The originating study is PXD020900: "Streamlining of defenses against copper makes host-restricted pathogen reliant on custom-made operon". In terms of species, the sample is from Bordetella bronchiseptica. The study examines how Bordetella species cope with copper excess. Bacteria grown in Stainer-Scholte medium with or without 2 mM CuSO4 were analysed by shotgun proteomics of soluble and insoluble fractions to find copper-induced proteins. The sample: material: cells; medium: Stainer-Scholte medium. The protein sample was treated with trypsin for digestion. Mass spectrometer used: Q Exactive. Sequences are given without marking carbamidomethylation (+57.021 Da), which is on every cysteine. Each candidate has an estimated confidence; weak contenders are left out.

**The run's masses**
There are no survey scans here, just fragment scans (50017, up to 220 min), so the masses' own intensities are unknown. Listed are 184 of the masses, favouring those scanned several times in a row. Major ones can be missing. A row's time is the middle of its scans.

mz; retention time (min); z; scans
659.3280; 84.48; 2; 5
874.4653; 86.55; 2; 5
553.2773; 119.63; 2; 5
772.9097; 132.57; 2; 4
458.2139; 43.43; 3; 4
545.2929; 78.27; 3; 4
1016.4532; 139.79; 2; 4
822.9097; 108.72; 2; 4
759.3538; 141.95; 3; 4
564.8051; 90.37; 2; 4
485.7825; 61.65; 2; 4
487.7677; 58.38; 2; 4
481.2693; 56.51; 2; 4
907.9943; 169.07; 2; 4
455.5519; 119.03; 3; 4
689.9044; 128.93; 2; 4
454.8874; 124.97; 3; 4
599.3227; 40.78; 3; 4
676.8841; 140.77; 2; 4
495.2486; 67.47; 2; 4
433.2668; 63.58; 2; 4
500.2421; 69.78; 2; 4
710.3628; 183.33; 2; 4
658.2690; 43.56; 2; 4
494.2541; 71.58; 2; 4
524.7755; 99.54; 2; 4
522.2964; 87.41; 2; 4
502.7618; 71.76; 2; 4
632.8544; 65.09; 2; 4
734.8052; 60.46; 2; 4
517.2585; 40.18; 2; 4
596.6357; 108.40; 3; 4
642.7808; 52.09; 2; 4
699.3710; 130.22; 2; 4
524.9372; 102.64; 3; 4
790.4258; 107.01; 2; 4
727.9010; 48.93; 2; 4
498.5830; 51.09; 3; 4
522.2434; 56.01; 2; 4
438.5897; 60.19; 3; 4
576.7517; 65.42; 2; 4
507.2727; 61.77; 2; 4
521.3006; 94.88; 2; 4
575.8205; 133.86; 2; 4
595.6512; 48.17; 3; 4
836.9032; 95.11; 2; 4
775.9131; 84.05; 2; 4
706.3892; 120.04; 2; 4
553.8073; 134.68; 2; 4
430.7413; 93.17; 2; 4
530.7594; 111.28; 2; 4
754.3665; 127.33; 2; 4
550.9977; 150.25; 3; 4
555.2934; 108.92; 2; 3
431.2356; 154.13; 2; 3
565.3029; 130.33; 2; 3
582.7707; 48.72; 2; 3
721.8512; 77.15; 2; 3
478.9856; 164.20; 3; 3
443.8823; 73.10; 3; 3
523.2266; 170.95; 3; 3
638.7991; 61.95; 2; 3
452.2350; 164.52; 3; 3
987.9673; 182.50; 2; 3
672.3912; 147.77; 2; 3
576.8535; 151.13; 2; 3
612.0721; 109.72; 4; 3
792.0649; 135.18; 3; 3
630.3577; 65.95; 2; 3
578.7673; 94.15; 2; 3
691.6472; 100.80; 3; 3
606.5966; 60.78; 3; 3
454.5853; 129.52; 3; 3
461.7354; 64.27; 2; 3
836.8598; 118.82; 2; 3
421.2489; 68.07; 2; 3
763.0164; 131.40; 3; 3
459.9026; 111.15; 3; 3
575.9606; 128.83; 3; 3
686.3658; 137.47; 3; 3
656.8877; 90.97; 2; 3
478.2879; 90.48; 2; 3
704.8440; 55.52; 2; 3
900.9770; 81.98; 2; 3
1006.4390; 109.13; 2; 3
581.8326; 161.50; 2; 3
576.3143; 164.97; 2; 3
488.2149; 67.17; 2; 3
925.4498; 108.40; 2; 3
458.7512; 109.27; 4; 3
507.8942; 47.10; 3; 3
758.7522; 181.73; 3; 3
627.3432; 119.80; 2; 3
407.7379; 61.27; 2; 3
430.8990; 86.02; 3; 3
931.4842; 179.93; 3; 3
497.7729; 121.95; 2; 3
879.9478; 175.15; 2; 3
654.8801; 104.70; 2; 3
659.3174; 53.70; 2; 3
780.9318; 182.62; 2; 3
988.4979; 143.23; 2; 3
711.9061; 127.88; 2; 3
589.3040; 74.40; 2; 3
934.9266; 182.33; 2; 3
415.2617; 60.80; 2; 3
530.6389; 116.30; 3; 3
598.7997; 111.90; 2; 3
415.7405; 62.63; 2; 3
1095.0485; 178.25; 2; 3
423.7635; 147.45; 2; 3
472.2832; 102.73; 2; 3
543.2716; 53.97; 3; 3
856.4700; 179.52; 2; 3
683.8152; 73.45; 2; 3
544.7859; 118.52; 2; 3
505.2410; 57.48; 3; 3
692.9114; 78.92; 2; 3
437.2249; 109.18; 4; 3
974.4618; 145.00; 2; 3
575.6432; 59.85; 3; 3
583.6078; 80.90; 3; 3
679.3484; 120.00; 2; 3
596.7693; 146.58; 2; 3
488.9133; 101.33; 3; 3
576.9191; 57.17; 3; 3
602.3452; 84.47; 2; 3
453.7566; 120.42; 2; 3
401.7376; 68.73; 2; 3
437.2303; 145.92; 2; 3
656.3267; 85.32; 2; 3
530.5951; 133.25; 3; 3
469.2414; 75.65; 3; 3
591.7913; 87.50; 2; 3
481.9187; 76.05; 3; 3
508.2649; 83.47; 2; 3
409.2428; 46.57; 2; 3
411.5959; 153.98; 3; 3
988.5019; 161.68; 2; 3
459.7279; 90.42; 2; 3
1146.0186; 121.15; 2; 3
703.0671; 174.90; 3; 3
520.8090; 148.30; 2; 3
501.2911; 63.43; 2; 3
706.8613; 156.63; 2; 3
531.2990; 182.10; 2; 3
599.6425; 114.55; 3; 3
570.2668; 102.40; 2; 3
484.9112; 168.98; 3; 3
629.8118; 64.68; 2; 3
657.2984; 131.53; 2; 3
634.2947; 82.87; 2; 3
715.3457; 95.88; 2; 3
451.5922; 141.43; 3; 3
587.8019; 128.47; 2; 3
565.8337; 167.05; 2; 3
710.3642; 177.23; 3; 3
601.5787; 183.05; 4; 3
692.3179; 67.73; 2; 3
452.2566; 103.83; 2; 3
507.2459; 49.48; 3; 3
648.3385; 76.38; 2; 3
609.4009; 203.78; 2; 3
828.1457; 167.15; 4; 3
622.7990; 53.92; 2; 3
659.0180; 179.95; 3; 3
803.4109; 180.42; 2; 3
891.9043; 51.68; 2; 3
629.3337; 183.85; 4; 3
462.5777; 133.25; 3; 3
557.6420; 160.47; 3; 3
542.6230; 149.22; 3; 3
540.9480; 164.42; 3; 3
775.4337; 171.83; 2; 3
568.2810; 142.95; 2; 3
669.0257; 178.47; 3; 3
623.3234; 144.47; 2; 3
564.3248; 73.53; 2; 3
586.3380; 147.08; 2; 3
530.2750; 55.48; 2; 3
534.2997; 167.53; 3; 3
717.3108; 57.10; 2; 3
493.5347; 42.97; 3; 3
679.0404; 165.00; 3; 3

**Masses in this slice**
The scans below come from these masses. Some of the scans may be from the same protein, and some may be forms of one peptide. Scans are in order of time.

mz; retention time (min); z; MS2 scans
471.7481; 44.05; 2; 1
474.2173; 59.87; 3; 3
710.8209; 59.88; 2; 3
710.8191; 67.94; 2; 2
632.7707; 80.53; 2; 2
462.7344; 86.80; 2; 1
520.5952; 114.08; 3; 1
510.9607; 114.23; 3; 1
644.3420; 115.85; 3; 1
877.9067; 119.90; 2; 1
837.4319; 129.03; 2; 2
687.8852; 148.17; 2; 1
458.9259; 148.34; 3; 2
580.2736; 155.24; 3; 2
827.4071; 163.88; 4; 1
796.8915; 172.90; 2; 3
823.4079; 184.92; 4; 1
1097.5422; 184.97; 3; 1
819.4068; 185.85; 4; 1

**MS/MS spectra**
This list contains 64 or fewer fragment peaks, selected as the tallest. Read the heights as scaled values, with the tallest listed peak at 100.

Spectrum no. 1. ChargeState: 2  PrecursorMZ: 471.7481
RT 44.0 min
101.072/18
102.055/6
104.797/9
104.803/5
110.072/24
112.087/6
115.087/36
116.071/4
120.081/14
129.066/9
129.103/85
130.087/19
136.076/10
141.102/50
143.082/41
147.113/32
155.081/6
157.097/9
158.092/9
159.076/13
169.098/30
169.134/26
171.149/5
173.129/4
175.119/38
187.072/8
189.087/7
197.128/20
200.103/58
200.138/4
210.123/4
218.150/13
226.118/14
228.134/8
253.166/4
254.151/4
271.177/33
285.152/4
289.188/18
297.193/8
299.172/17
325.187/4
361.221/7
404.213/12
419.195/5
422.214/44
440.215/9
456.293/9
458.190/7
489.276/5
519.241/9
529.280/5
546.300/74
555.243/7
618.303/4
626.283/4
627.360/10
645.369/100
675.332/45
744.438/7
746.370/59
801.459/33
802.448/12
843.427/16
Suggested sequence: VPAGVDDAAK
Reliability: 0.99
Identified fragments: {"y1": 147.113, "y2": 218.150, "y3": 289.188, "y4": 404.213, "y5": 519.241, "y7": 675.332, "y8": 746.370, "y9": 843.427, "y9^2": 422.214, "b2": 197.128, "b4": 325.187, "y1-H2O": 129.103, "y1-NH3": 130.087, "y2-H2O": 200.138, "y3-H2O": 271.177, "a2": 169.134, "a4": 297.193, "int PAG": 226.118, "int AGV": 228.134, "int PAGVD": 440.215, "int PAGVDD": 555.243}
Likely co-fragmented peptide: AAGVVGQSVR/2 at m/z 472.27, with b2 143.082, y1 175.119, b3 200.103, b4 299.172, y3 361.221, y4 489.276, y5 546.300, y6 645.369, y7 744.438, y8 801.459

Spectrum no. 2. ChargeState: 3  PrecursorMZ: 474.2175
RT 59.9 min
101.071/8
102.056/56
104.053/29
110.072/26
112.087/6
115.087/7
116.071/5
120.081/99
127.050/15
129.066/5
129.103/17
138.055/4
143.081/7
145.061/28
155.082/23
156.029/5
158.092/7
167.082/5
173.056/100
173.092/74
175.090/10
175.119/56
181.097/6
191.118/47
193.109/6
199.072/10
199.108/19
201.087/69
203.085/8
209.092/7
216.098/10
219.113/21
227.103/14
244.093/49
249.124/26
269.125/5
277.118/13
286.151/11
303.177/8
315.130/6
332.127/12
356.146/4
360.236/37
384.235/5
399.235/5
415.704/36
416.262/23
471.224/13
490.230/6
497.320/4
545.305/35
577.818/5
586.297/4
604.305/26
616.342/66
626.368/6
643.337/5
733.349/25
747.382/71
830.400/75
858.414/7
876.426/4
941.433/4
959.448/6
Suggested sequence: DGAAFEPEEDGKR
Reliability: 0.99
Identified fragments: {"y1": 175.119, "y3": 360.236, "y5": 604.305, "y6": 733.349, "y7": 830.400, "y7^2": 415.704, "y8": 959.448, "b2": 173.056, "b3": 244.093, "b4": 315.130, "y1-NH3": 158.092, "y5-H2O": 586.297, "y8-H2O": 941.433, "y8-H2O^2": 471.224, "a2": 145.061, "a3": 216.098, "int GA-CO": 101.071, "int AA-CO": 115.087, "int GA": 129.066, "int AA": 143.081, "int AF-CO": 191.118, "int EP-CO": 199.108, "int EP-H2O": 209.092, "int AF": 219.113, "int EP": 227.103, "int FE-CO": 249.124, "int FE": 277.118, "int EPE": 356.146, "imm. E": 102.056, "imm. R-NH3": 112.087, "imm. F": 120.081}

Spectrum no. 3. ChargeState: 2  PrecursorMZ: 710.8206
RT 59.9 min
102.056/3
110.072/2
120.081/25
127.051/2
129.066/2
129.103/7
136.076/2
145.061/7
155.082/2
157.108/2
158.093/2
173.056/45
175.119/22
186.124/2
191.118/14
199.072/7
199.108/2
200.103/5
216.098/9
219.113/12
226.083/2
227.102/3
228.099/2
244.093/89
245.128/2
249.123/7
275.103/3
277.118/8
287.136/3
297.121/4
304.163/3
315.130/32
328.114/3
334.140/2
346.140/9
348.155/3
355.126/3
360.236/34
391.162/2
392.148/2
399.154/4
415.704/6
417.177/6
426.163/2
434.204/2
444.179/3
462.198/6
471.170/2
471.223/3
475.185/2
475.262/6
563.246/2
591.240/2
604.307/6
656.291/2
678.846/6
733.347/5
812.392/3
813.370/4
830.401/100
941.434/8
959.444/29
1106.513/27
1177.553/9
Same neutral mass as scan 2, in a different charge state and at about the same time. The peaks in common include that scan's b4, y1, y3, y5, y6, y7, y7^2 and y8.
Suggested sequence: DGAAFEPEEDGKR
Reliability: 0.99
Identified fragments: {"y1": 175.119, "y3": 360.236, "y4": 475.262, "y5": 604.307, "y6": 733.347, "y7": 830.401, "y7^2": 415.704, "y8": 959.444, "y9": 1106.513, "y10": 1177.553, "b2": 173.056, "b3": 244.093, "b4": 315.130, "b5": 462.198, "b6": 591.240, "y1-H2O": 157.108, "y1-NH3": 158.093, "y7-H2O": 812.392, "y7-NH3": 813.370, "y8-H2O": 941.434, "y8-H2O^2": 471.223, "b3-H2O": 226.083, "b4-H2O": 297.121, "a2": 145.061, "a3": 216.098, "a4": 287.136, "a5": 434.204, "a6": 563.246, "int GA": 129.066, "int GK": 186.124, "int AF-CO": 191.118, "int EP-CO": 199.108, "int GAA": 200.103, "int AF": 219.113, "int EP": 227.102, "int FE-CO": 249.123, "int FE": 277.118, "int AFE": 348.155, "int PEED": 471.170, "int PEEDGK": 656.291, "imm. E": 102.056, "imm. F": 120.081}

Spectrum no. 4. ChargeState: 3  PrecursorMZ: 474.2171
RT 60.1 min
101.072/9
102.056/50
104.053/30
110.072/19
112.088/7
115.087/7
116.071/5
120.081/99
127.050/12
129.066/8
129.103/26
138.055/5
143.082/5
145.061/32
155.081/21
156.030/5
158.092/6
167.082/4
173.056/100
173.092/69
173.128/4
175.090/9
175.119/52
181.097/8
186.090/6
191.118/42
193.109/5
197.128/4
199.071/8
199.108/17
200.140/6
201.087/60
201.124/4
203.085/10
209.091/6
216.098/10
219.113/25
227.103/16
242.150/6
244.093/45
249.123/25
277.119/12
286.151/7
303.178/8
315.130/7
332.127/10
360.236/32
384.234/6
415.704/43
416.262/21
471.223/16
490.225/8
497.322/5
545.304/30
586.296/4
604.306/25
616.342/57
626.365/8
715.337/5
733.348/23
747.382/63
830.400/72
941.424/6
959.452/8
The same precursor as scan 2 and at about the same time. The peaks in common include that scan's b4, y1, y3, y5, y6, y7, y7^2 and y8.
Suggested sequence: DGAAFEPEEDGKR
Reliability: 0.99
Identified fragments: {"y1": 175.119, "y3": 360.236, "y5": 604.306, "y6": 733.348, "y7": 830.400, "y7^2": 415.704, "y8": 959.452, "b2": 173.056, "b3": 244.093, "b4": 315.130, "y1-NH3": 158.092, "y5-H2O": 586.296, "y6-H2O": 715.337, "y8-H2O^2": 471.223, "a2": 145.061, "a3": 216.098, "int GA-CO": 101.072, "int AA-CO": 115.087, "int GA": 129.066, "int AA": 143.082, "int AF-CO": 191.118, "int EP-CO": 199.108, "int EP-H2O": 209.091, "int AF": 219.113, "int EP": 227.103, "int FE-CO": 249.123, "int FE": 277.119, "imm. E": 102.056, "imm. R-NH3": 112.088, "imm. F": 120.081}
Likely co-fragmented peptide: RQVLEASM[Oxidation]GEER/3 at m/z 474.23, with b3 384.234, y4 490.225, b4 497.322, b5 626.365

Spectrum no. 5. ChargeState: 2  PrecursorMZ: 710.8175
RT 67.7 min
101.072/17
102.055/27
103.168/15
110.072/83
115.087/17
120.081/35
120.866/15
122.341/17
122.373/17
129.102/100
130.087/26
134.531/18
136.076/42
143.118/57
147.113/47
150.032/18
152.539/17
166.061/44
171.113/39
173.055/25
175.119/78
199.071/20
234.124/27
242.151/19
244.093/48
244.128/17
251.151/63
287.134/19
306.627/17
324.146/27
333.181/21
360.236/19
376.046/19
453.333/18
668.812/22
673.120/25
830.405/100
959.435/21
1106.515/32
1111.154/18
Same precursor as scan 3, but 8 min later. Shared peaks include that scan's b2, b3, y1, y3, y7, y8 and y9.
Suggested sequence: DGAAFEPEEDGKR
Reliability: 0.99
Identified fragments: {"y1": 175.119, "y3": 360.236, "y7": 830.405, "y8": 959.435, "y9": 1106.515, "b2": 173.055, "b3": 244.093, "imm. E": 102.055, "imm. F": 120.081}

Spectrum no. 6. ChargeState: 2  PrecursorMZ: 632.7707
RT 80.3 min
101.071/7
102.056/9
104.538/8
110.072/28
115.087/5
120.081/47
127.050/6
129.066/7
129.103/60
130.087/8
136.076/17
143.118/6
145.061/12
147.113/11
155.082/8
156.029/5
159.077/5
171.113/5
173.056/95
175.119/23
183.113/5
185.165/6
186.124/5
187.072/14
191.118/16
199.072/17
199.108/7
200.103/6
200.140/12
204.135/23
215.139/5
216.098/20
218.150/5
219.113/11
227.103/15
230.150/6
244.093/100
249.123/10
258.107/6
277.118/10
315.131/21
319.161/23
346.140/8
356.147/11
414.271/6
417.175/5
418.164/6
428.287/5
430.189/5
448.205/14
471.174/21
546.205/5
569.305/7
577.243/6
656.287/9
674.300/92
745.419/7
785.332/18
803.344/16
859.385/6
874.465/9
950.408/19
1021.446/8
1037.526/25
Compared with scan 5, the neutral mass is about 156.09 Da lighter. Recurring here: scan 5's b2 and b3. Shifted by that mass: scan 5's y7 to 674.300 (y6 here), y8 to 803.344 (y7 here), y9 to 950.408 (y8 here).
Suggested sequence: DGAAFEPEEDGK
Reliability: 0.99
Identified fragments: {"y1": 147.113, "y2": 204.135, "y3": 319.161, "y4": 448.205, "y5": 577.243, "y6": 674.300, "y7": 803.344, "y8": 950.408, "y9": 1021.446, "b2": 173.056, "b3": 244.093, "b4": 315.131, "y1-H2O": 129.103, "y1-NH3": 130.087, "y2-H2O": 186.124, "y4-H2O": 430.189, "y6-H2O": 656.287, "y7-H2O": 785.332, "a2": 145.061, "a3": 216.098, "int GA-CO": 101.071, "int GA": 129.066, "int AF-CO": 191.118, "int EP-CO": 199.108, "int GAA": 200.103, "int AF": 219.113, "int EP": 227.103, "int FE-CO": 249.123, "int FE": 277.118, "int EPE": 356.147, "int PEED": 471.174, "imm. E": 102.056, "imm. F": 120.081}

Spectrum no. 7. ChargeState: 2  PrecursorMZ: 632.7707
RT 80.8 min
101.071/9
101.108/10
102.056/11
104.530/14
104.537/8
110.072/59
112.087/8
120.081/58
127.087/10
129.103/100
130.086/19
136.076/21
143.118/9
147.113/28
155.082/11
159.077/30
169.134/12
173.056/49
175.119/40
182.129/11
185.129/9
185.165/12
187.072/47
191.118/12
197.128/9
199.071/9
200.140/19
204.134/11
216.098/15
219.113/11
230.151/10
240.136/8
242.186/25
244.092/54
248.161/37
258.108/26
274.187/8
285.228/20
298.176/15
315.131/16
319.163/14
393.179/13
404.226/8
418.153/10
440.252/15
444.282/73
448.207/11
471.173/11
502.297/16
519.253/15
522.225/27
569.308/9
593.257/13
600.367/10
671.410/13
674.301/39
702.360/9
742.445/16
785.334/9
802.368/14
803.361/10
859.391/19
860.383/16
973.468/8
Same precursor as scan 6. Recurring here: that scan's b2, b3, b4, y1, y2, y3, y4 and y6.
Suggested sequence: DGAAFEPEEDGK
Reliability: 0.99
Identified fragments: {"y1": 147.113, "y2": 204.134, "y3": 319.163, "y4": 448.207, "y6": 674.301, "b2": 173.056, "b3": 244.092, "b4": 315.131, "y1-H2O": 129.103, "y1-NH3": 130.086, "y7-H2O": 785.334, "a3": 216.098, "int PEED": 471.173, "imm. K": 101.108, "imm. E": 102.056, "imm. F": 120.081}

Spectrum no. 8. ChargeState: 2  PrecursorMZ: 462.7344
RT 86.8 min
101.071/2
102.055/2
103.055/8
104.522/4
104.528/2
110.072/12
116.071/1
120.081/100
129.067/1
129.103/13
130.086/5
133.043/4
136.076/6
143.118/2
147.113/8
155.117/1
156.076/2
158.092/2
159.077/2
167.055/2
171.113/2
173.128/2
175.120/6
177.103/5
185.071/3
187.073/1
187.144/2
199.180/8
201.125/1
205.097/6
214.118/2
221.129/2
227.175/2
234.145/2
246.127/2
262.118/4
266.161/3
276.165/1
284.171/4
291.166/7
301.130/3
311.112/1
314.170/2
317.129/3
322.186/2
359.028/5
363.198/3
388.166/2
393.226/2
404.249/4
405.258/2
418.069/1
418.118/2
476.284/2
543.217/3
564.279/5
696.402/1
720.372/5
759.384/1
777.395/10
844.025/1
Suggested sequence: FGGVCLGSK
Reliability: 0.99
Identified fragments: {"y1": 147.113, "y2": 234.145, "y3": 291.166, "y4": 404.249, "y5": 564.279, "y7": 720.372, "y8": 777.395, "b2": 205.097, "b3": 262.118, "y1-H2O": 129.103, "y1-NH3": 130.086, "y8-H2O": 759.384, "a2": 177.103, "int LG-CO": 143.118, "int LG": 171.113, "int GGV": 214.118, "int GVC": 317.129, "imm. F": 120.081, "imm. C(cam)": 133.043}

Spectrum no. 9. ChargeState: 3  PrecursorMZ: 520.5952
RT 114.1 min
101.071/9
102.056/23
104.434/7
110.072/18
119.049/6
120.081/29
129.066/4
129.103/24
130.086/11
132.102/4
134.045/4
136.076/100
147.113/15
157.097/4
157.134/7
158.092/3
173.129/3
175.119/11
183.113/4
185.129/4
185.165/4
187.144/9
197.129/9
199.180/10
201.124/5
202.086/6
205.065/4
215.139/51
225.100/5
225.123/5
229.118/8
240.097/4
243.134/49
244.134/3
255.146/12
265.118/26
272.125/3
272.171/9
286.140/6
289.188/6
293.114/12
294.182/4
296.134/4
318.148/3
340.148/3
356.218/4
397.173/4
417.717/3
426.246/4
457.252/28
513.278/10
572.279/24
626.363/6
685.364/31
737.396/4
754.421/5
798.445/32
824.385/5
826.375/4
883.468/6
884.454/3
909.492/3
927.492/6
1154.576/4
Suggested sequence: unknown

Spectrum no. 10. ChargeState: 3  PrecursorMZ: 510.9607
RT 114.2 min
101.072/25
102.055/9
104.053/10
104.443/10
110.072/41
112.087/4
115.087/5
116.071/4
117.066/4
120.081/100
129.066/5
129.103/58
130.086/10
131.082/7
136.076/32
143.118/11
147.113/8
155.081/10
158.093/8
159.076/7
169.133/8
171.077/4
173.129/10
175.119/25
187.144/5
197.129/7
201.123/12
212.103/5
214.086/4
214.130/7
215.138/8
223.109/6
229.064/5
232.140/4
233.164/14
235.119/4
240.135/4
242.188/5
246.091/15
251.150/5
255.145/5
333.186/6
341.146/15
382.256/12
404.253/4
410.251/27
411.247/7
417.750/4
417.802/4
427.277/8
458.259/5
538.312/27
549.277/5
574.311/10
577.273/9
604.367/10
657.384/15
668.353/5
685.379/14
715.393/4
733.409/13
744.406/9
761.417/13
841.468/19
Suggested sequence: RGPVQFIESLKEK
Reliability: 0.99
Identified fragments: {"y1": 147.113, "y3": 404.253, "y5": 604.367, "y6": 733.409, "b2": 214.130, "b4": 410.251, "b5": 538.312, "b6": 685.379, "y1-H2O": 129.103, "y1-NH3": 130.086, "y6-H2O": 715.393, "b6-NH3": 668.353, "a4": 382.256, "a6": 657.384, "int ESLK": 458.259, "imm. Q": 101.072, "imm. E": 102.055, "imm. R-NH3": 112.087, "imm. F": 120.081}

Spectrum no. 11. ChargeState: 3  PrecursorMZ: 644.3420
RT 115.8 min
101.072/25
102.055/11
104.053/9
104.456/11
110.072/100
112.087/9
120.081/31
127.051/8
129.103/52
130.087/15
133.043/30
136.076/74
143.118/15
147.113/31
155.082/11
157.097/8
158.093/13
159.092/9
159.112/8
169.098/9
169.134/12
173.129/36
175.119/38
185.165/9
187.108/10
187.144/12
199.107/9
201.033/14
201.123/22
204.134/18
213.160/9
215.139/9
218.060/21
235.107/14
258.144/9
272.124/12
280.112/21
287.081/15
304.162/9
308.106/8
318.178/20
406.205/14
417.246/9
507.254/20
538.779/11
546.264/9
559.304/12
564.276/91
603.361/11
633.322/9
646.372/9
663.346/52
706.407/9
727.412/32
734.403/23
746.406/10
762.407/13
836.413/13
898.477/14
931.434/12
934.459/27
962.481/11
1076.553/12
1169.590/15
Suggested sequence: EKGHLVAYVGDVVGTGSSR
Reliability: 0.90
Identified fragments: {"y1": 175.119, "y4": 406.205, "y5": 507.254, "y6": 564.276, "y7": 663.346, "y8": 762.407, "y10": 934.459, "b2": 258.144, "b8": 898.477, "b11": 1169.590, "y1-NH3": 158.093, "y6-H2O": 546.264, "b6-H2O": 646.372, "a1": 102.055, "int VG-CO": 129.103, "int VG": 157.097, "int LV-CO": 185.165, "int LV": 213.160, "int AY": 235.107, "int VGD": 272.124, "imm. H": 110.072, "imm. R-NH3": 112.087, "imm. Y": 136.076}
Likely co-fragmented peptide: GCCFSMDPDHPNVVGGGK/3 at m/z 645.27, with y1 147.113, y2 204.134, b2 218.060, y4 318.178, y5 417.246, y8 727.412, y11 1076.553

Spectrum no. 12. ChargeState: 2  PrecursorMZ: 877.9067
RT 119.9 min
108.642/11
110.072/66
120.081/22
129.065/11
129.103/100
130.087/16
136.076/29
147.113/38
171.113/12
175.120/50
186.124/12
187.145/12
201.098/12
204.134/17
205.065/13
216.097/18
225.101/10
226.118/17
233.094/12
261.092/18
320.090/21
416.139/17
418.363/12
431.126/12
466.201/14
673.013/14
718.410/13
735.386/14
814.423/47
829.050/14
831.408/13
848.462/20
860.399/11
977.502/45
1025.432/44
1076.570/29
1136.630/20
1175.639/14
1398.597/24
Suggested sequence: MEM[Oxidation]GDVVELRPYDGK
Reliability: 0.98
Identified fragments: {"y1": 147.113, "y2": 204.134, "y6": 735.386, "y7": 848.462, "y8": 977.502, "y9": 1076.570, "y10": 1175.639, "b2": 261.092, "y1-H2O": 129.103, "y1-NH3": 130.087, "y2-H2O": 186.124, "a2": 233.094, "int M[Oxidation]GD": 320.090, "imm. Y": 136.076}

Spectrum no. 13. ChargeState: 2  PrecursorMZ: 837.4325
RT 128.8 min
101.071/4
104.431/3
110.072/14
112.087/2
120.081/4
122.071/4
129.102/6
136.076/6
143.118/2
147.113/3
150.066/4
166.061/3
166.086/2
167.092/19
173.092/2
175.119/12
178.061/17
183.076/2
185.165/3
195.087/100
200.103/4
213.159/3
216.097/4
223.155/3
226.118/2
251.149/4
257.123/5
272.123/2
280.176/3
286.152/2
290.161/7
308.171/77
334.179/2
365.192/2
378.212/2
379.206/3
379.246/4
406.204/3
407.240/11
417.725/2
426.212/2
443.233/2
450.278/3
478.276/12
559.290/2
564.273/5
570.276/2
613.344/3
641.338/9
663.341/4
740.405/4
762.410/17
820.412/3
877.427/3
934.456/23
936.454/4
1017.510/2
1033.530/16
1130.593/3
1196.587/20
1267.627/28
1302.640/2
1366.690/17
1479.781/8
Against scan 11, this peptide measures about 257.15 Da lighter. Shared peaks include scan 11's y1, y4, y6, y7, y8 and y10. Moved by the same mass: scan 11's b8 to 641.338 (b6 here).
Suggested sequence: GHLVAYVGDVVGTGSSR
Reliability: 0.99
Identified fragments: {"y1": 175.119, "y4": 406.204, "y6": 564.273, "y7": 663.341, "y8": 762.410, "y9": 877.427, "y10": 934.456, "y11": 1033.530, "y12": 1196.587, "y13": 1267.627, "y14": 1366.690, "y15": 1479.781, "b2": 195.087, "b3": 308.171, "b4": 407.240, "b5": 478.276, "b6": 641.338, "b7": 740.405, "b3-H2O": 290.161, "a2": 167.092, "a3": 280.176, "a4": 379.246, "a5": 450.278, "a6": 613.344, "int LV-CO": 185.165, "int LV": 213.159, "int GTG": 216.097, "int HL-CO": 223.155, "int HL": 251.149, "int VGD": 272.123, "imm. H": 110.072, "imm. R-NH3": 112.087, "imm. Y": 136.076}

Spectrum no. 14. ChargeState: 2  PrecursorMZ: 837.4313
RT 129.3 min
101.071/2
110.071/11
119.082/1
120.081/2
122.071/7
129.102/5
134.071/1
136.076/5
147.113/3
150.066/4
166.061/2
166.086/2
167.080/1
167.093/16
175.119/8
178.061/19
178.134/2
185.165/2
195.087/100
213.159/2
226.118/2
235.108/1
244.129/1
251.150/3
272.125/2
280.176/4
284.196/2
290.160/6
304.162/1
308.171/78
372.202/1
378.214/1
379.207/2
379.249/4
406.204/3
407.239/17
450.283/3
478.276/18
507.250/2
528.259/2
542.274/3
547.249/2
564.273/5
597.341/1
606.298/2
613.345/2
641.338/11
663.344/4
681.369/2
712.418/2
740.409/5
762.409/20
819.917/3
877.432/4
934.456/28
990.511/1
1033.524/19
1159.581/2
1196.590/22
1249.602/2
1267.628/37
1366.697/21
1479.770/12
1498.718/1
Same precursor as scan 13. The peaks in common include scan 13's y8, y9, y10, y11, y12, y13, y14 and y15.
Suggested sequence: GHLVAYVGDVVGTGSSR
Reliability: 0.99
Identified fragments: {"y1": 175.119, "y4": 406.204, "y5": 507.250, "y6": 564.273, "y7": 663.344, "y8": 762.409, "y9": 877.432, "y10": 934.456, "y11": 1033.524, "y12": 1196.590, "y13": 1267.628, "y14": 1366.697, "y15": 1479.770, "b2": 195.087, "b3": 308.171, "b4": 407.239, "b5": 478.276, "b6": 641.338, "b7": 740.409, "y6-NH3": 547.249, "b3-H2O": 290.160, "a2": 167.093, "a3": 280.176, "a5": 450.283, "a6": 613.345, "a7": 712.418, "int LV-CO": 185.165, "int LV": 213.159, "int AY": 235.108, "int HL": 251.150, "int VGD": 272.125, "int LVA": 284.196, "imm. H": 110.071, "imm. Y": 136.076}

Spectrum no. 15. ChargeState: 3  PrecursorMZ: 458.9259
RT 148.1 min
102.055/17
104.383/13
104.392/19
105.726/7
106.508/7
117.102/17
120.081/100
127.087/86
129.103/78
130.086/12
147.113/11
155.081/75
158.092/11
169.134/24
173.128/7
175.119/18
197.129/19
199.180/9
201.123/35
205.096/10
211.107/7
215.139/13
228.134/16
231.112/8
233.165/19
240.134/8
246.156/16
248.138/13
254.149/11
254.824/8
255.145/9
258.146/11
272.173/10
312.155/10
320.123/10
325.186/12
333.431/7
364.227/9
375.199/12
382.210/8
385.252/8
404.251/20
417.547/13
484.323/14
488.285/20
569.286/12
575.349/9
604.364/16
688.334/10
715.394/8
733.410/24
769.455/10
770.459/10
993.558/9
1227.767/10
Relative to scan 10, this peptide measures about 156.10 Da lighter. The peaks in common include that scan's y1, y3, y5 and y6. Moved by the same mass: that scan's b4 to 254.149 (b3 here), b5 to 382.210 (b4 here).
Suggested sequence: GPVQFIESLKEK
Reliability: 0.99
Identified fragments: {"y1": 147.113, "y3": 404.251, "y5": 604.364, "y6": 733.410, "y8": 993.558, "b2": 155.081, "b3": 254.149, "b4": 382.210, "y1-H2O": 129.103, "y1-NH3": 130.086, "y2-H2O": 258.146, "y6-H2O": 715.394, "y8-H2O^2": 488.285, "a2": 127.087, "int PV-CO": 169.134, "int SL-CO": 173.128, "int PV": 197.129, "int SL": 201.123, "int VQ": 228.134, "int PVQ": 325.186, "imm. E": 102.055, "imm. F": 120.081}

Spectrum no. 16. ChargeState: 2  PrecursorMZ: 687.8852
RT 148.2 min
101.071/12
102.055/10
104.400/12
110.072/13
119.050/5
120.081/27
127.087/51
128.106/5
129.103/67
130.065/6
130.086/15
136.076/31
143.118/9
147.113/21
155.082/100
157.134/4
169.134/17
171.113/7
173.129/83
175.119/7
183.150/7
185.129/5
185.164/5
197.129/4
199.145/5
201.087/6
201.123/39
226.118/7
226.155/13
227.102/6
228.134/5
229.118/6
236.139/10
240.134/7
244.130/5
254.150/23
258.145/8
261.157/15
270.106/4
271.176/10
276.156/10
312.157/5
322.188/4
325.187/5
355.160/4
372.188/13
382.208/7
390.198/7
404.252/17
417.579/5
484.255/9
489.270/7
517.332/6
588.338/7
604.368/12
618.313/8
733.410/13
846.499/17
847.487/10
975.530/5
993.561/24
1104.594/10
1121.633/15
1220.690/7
Same neutral mass as scan 15, at another charge and at about the same time. Recurring here: scan 15's b2, b3, b4, y1, y3, y5, y6 and y8.
Suggested sequence: GPVQFIESLKEK
Reliability: 0.99
Identified fragments: {"y1": 147.113, "y2": 276.156, "y3": 404.252, "y4": 517.332, "y5": 604.368, "y6": 733.410, "y7": 846.499, "y8": 993.561, "y9": 1121.633, "y10": 1220.690, "b2": 155.082, "b3": 254.150, "b4": 382.208, "y1-H2O": 129.103, "y1-NH3": 130.086, "y2-H2O": 258.145, "y9-NH3": 1104.594, "b3-H2O": 236.139, "a2": 127.087, "a3": 226.155, "int PV-CO": 169.134, "int SL-CO": 173.129, "int PV": 197.129, "int SL": 201.123, "int VQ": 228.134, "int PVQ": 325.187, "imm. Q": 101.071, "imm. E": 102.055, "imm. F": 120.081}

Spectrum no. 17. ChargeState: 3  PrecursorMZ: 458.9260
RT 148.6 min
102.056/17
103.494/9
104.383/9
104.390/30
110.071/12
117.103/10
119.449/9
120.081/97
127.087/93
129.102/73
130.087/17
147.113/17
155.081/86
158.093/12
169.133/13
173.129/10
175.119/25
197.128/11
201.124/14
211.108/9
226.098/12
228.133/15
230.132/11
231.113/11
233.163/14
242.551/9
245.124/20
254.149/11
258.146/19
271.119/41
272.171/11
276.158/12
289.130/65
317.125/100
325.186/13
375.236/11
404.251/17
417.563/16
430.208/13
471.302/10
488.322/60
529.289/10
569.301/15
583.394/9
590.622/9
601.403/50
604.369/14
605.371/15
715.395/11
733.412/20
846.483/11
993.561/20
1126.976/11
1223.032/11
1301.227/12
Same precursor as scan 15. Recurring here: that scan's b2, b3, y1, y3, y5, y6 and y8.
Suggested sequence: GPVQFIESLKEK
Reliability: 0.99
Identified fragments: {"y1": 147.113, "y2": 276.158, "y3": 404.251, "y5": 604.369, "y6": 733.412, "y7": 846.483, "y8": 993.561, "b2": 155.081, "b3": 254.149, "y1-H2O": 129.102, "y1-NH3": 130.087, "y2-H2O": 258.146, "y6-H2O": 715.395, "a2": 127.087, "int PVQ": 325.186, "imm. E": 102.056, "imm. F": 120.081}

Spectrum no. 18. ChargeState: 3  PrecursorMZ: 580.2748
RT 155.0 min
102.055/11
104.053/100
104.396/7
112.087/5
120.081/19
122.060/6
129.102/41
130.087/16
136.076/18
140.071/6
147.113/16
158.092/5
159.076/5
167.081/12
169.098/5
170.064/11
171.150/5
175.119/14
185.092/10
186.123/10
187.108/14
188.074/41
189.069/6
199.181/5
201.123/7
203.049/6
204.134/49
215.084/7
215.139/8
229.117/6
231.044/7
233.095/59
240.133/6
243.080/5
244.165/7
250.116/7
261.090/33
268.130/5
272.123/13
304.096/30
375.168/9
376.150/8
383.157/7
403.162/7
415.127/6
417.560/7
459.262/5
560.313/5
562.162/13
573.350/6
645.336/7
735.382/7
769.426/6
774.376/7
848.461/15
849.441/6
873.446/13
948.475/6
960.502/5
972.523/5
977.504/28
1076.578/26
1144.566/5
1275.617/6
Compared with scan 12, the neutral mass is about 16.00 Da lighter. Recurring here: that scan's b2, y1, y2, y6, y7, y8 and y9.
Suggested sequence: MEMGDVVELRPYDGK
Reliability: 0.99
Identified fragments: {"y1": 147.113, "y2": 204.134, "y6": 735.382, "y7": 848.461, "y8": 977.504, "y9": 1076.578, "b2": 261.090, "y1-H2O": 129.102, "y1-NH3": 130.087, "y2-H2O": 186.123, "y2-NH3": 187.108, "b2-H2O": 243.080, "a2": 233.095, "int MG": 189.069, "int VE-CO": 201.123, "int VE": 229.117, "int GDV": 272.123, "int MGD": 304.096, "int PYD": 376.150, "int MGDV": 403.162, "imm. E": 102.055, "imm. M": 104.053, "imm. R-NH3": 112.087, "imm. Y": 136.076}

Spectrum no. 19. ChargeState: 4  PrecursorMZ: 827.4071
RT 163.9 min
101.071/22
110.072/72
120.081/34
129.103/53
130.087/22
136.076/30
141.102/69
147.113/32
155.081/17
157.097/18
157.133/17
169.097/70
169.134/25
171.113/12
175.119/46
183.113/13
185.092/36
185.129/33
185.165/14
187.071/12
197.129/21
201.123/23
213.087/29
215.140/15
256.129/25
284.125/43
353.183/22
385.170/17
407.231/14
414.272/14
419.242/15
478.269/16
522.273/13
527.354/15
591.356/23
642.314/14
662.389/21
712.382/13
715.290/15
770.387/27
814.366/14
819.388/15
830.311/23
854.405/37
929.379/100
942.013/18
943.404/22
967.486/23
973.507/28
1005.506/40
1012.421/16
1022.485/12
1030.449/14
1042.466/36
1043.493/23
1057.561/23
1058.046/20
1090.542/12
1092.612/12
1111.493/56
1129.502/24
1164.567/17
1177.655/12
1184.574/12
Suggested sequence: VPGETNTDDLSPAPDATTRPDIPM[Oxidation]HALAM[Oxidation]LK
Reliability: 0.90
Identified fragments: {"y1": 147.113, "y3": 407.231, "y4": 478.269, "y5": 591.356, "y6": 662.389, "y9^2": 522.273, "y18^2": 1005.506, "b2": 197.129, "b8": 814.366, "b9": 929.379, "b10": 1042.466, "b11": 1129.502, "y1-H2O": 129.103, "y1-NH3": 130.087, "y4-CH4SO": 414.272, "y5-CH4SO": 527.354, "y18-CH4SO^2": 973.507, "b11-H2O": 1111.493, "a2": 169.134, "int SPA": 256.129, "int PGE": 284.125, "int SPAP": 353.183, "int PGET": 385.170, "imm. H": 110.072}

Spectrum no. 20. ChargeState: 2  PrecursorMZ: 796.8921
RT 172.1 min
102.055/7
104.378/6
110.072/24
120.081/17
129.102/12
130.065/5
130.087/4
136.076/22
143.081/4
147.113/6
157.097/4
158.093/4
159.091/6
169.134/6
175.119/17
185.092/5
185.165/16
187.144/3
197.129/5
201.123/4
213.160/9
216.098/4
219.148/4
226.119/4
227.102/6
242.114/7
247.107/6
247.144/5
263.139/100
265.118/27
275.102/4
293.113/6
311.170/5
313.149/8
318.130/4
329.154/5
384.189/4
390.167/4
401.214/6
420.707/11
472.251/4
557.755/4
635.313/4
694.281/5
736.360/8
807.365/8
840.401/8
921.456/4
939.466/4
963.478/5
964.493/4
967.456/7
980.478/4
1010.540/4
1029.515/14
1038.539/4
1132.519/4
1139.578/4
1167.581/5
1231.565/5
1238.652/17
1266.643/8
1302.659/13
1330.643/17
Suggested sequence: no reliable match

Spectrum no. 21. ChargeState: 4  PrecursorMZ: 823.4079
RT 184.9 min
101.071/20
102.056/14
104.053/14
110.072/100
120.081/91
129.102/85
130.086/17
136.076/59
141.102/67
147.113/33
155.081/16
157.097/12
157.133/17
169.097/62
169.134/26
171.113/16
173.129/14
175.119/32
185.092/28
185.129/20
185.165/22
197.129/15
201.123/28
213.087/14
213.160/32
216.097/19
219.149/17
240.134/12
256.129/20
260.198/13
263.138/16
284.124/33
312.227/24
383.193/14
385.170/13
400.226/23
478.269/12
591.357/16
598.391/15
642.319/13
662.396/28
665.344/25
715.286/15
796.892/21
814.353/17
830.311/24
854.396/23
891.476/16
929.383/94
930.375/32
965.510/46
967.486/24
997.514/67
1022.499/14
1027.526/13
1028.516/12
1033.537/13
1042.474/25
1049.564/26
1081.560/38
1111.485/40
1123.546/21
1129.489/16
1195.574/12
Against scan 19, the neutral mass is about 16.00 Da lighter. Recurring here: that scan's b8, b9, b10, b11, y1, y4, y5 and y6. Shifted by that mass, divided by the ion's charge: that scan's y18^2 to 997.514.
Suggested sequence: VPGETNTDDLSPAPDATTRPDIPMHALAM[Oxidation]LK
Reliability: 0.98
Identified fragments: {"y1": 147.113, "y2": 260.198, "y4": 478.269, "y5": 591.357, "y6": 662.396, "y7^2": 400.226, "y16^2": 891.476, "y18^2": 997.514, "y18^3": 665.344, "y20^2": 1081.560, "b2": 197.129, "b4": 383.193, "b8": 814.353, "b9": 929.383, "b10": 1042.474, "b11": 1129.489, "y1-H2O": 129.102, "y1-NH3": 130.086, "y6-CH4SO": 598.391, "y18-CH4SO^2": 965.510, "y20-CH4SO^2": 1049.564, "b11-H2O": 1111.485, "b22-H2O^2": 1123.546, "a2": 169.134, "int SPA": 256.129, "int PGE": 284.124, "int PGET": 385.170, "int PDATTR": 642.319, "imm. E": 102.056, "imm. M": 104.053, "imm. H": 110.072}

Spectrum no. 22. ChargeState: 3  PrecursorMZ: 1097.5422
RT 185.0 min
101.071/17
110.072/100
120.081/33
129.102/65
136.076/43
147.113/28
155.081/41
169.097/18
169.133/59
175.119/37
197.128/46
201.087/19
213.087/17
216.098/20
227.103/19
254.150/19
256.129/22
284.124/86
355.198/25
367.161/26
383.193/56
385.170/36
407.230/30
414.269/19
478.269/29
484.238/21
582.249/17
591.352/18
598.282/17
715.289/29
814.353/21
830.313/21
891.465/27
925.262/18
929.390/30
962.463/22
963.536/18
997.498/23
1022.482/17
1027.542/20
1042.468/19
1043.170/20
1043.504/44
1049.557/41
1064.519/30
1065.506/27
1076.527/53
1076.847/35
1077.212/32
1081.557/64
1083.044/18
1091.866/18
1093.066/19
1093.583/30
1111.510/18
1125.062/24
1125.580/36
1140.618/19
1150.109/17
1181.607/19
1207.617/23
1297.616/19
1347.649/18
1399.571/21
The same neutral mass as scan 21, in a different charge state and at about the same time. The peaks in common include that scan's b9, b10, y1, y4, y5, y16^2, y18^2 and y20^2.
Suggested sequence: VPGETNTDDLSPAPDATTRPDIPMHALAM[Oxidation]LK
Reliability: 0.99
Identified fragments: {"y1": 147.113, "y3": 407.230, "y4": 478.269, "y5": 591.352, "y9": 1027.542, "y10": 1140.618, "y16^2": 891.465, "y18^2": 997.498, "y20^2": 1081.557, "y21^2": 1125.062, "y22^2": 1181.607, "y30^3": 1064.519, "b2": 197.128, "b3": 254.150, "b4": 383.193, "b5": 484.238, "b6": 598.282, "b8": 814.353, "b9": 929.390, "b10": 1042.468, "y1-H2O": 129.102, "y4-CH4SO": 414.269, "y20-CH4SO^2": 1049.557, "a2": 169.133, "a4": 355.198, "precursor-NH3^3": 1091.866, "int SPA": 256.129, "int PGE": 284.124, "int PGET": 385.170, "imm. H": 110.072}

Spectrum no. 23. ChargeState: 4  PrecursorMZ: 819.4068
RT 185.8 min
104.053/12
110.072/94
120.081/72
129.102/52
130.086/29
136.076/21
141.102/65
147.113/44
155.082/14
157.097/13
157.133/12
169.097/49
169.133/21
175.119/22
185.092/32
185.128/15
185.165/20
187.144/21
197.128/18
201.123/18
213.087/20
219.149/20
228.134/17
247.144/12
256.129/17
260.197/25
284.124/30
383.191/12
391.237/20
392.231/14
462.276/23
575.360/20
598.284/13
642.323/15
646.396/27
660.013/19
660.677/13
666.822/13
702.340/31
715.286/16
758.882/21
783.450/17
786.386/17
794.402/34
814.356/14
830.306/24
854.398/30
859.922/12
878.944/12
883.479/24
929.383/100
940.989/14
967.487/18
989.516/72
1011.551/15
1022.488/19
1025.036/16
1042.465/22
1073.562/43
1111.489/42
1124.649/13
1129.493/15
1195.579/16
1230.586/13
Compared with scan 21, this peptide measures about 16.00 Da lighter. Shared peaks include scan 21's b2, b4, b8, b9, b10, b11, y1 and y2. Moved by the same mass, divided by the ion's charge: that scan's y4 to 462.276, y5 to 575.360, y6 to 646.396, y7^2 to 392.231, y16^2 to 883.479.
Suggested sequence: VPGETNTDDLSPAPDATTRPDIPMHALAMLK
Reliability: 0.95
Identified fragments: {"y1": 147.113, "y2": 260.197, "y3": 391.237, "y4": 462.276, "y5": 575.360, "y6": 646.396, "y7": 783.450, "y7^2": 392.231, "y9": 1011.551, "y16^2": 883.479, "y17^2": 940.989, "y18^2": 989.516, "y18^3": 660.013, "y19^2": 1025.036, "y20^2": 1073.562, "b2": 197.128, "b4": 383.191, "b6": 598.284, "b8": 814.356, "b9": 929.383, "b10": 1042.465, "b11": 1129.493, "y1-H2O": 129.102, "y1-NH3": 130.086, "b11-H2O": 1111.489, "a2": 169.133, "int PA-CO": 141.102, "int PG": 155.082, "int SP-CO": 157.097, "int AL-CO": 157.133, "int PA": 169.097, "int SP": 185.092, "int AL": 185.128, "int LS": 201.123, "int PD": 213.087, "int SPA": 256.129, "int PGE": 284.124, "int PDATTR": 642.323, "imm. M": 104.053, "imm. H": 110.072}

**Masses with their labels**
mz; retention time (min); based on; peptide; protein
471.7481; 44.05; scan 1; VPAGVDDAAK; acnB
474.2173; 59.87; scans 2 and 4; DGAAFEPEEDGKR; acnB
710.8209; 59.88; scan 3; DGAAFEPEEDGKR; acnB
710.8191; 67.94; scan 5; DGAAFEPEEDGKR; acnB
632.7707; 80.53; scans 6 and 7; DGAAFEPEEDGK; acnB
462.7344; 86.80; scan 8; FGGVCLGSK; acnB
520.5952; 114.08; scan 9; unlabelled; -
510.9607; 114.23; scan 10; RGPVQFIESLKEK; acnB
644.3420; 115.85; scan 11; EKGHLVAYVGDVVGTGSSR; acnB
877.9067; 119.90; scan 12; MEM[Oxidation]GDVVELRPYDGK; acnB
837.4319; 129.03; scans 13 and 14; GHLVAYVGDVVGTGSSR; acnB
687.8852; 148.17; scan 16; GPVQFIESLKEK; acnB
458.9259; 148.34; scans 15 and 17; GPVQFIESLKEK; acnB
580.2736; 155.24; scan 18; MEMGDVVELRPYDGK; acnB
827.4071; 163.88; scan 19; VPGETNTDDLSPAPDATTRPDIPM[Oxidation]HALAM[Oxidation]LK; acnB
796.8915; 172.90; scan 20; unlabelled; -
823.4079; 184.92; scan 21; VPGETNTDDLSPAPDATTRPDIPMHALAM[Oxidation]LK; acnB
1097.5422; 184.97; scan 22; VPGETNTDDLSPAPDATTRPDIPMHALAM[Oxidation]LK; acnB
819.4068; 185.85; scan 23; VPGETNTDDLSPAPDATTRPDIPMHALAMLK; acnB

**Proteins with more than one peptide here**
- Scans 1, 2, 3, 4, 5, 6, 7, 8, 10, 11, 12, 13, 14, 15, 16, 17, 18, 19, 21, 22 and 23: 10 peptides of Aconitate hydratase B (acnB, A0A0H3LKS2). These scans cover residues 53-62, 173-203, 207-248, 271-279 and 303-317 of its 863 residues.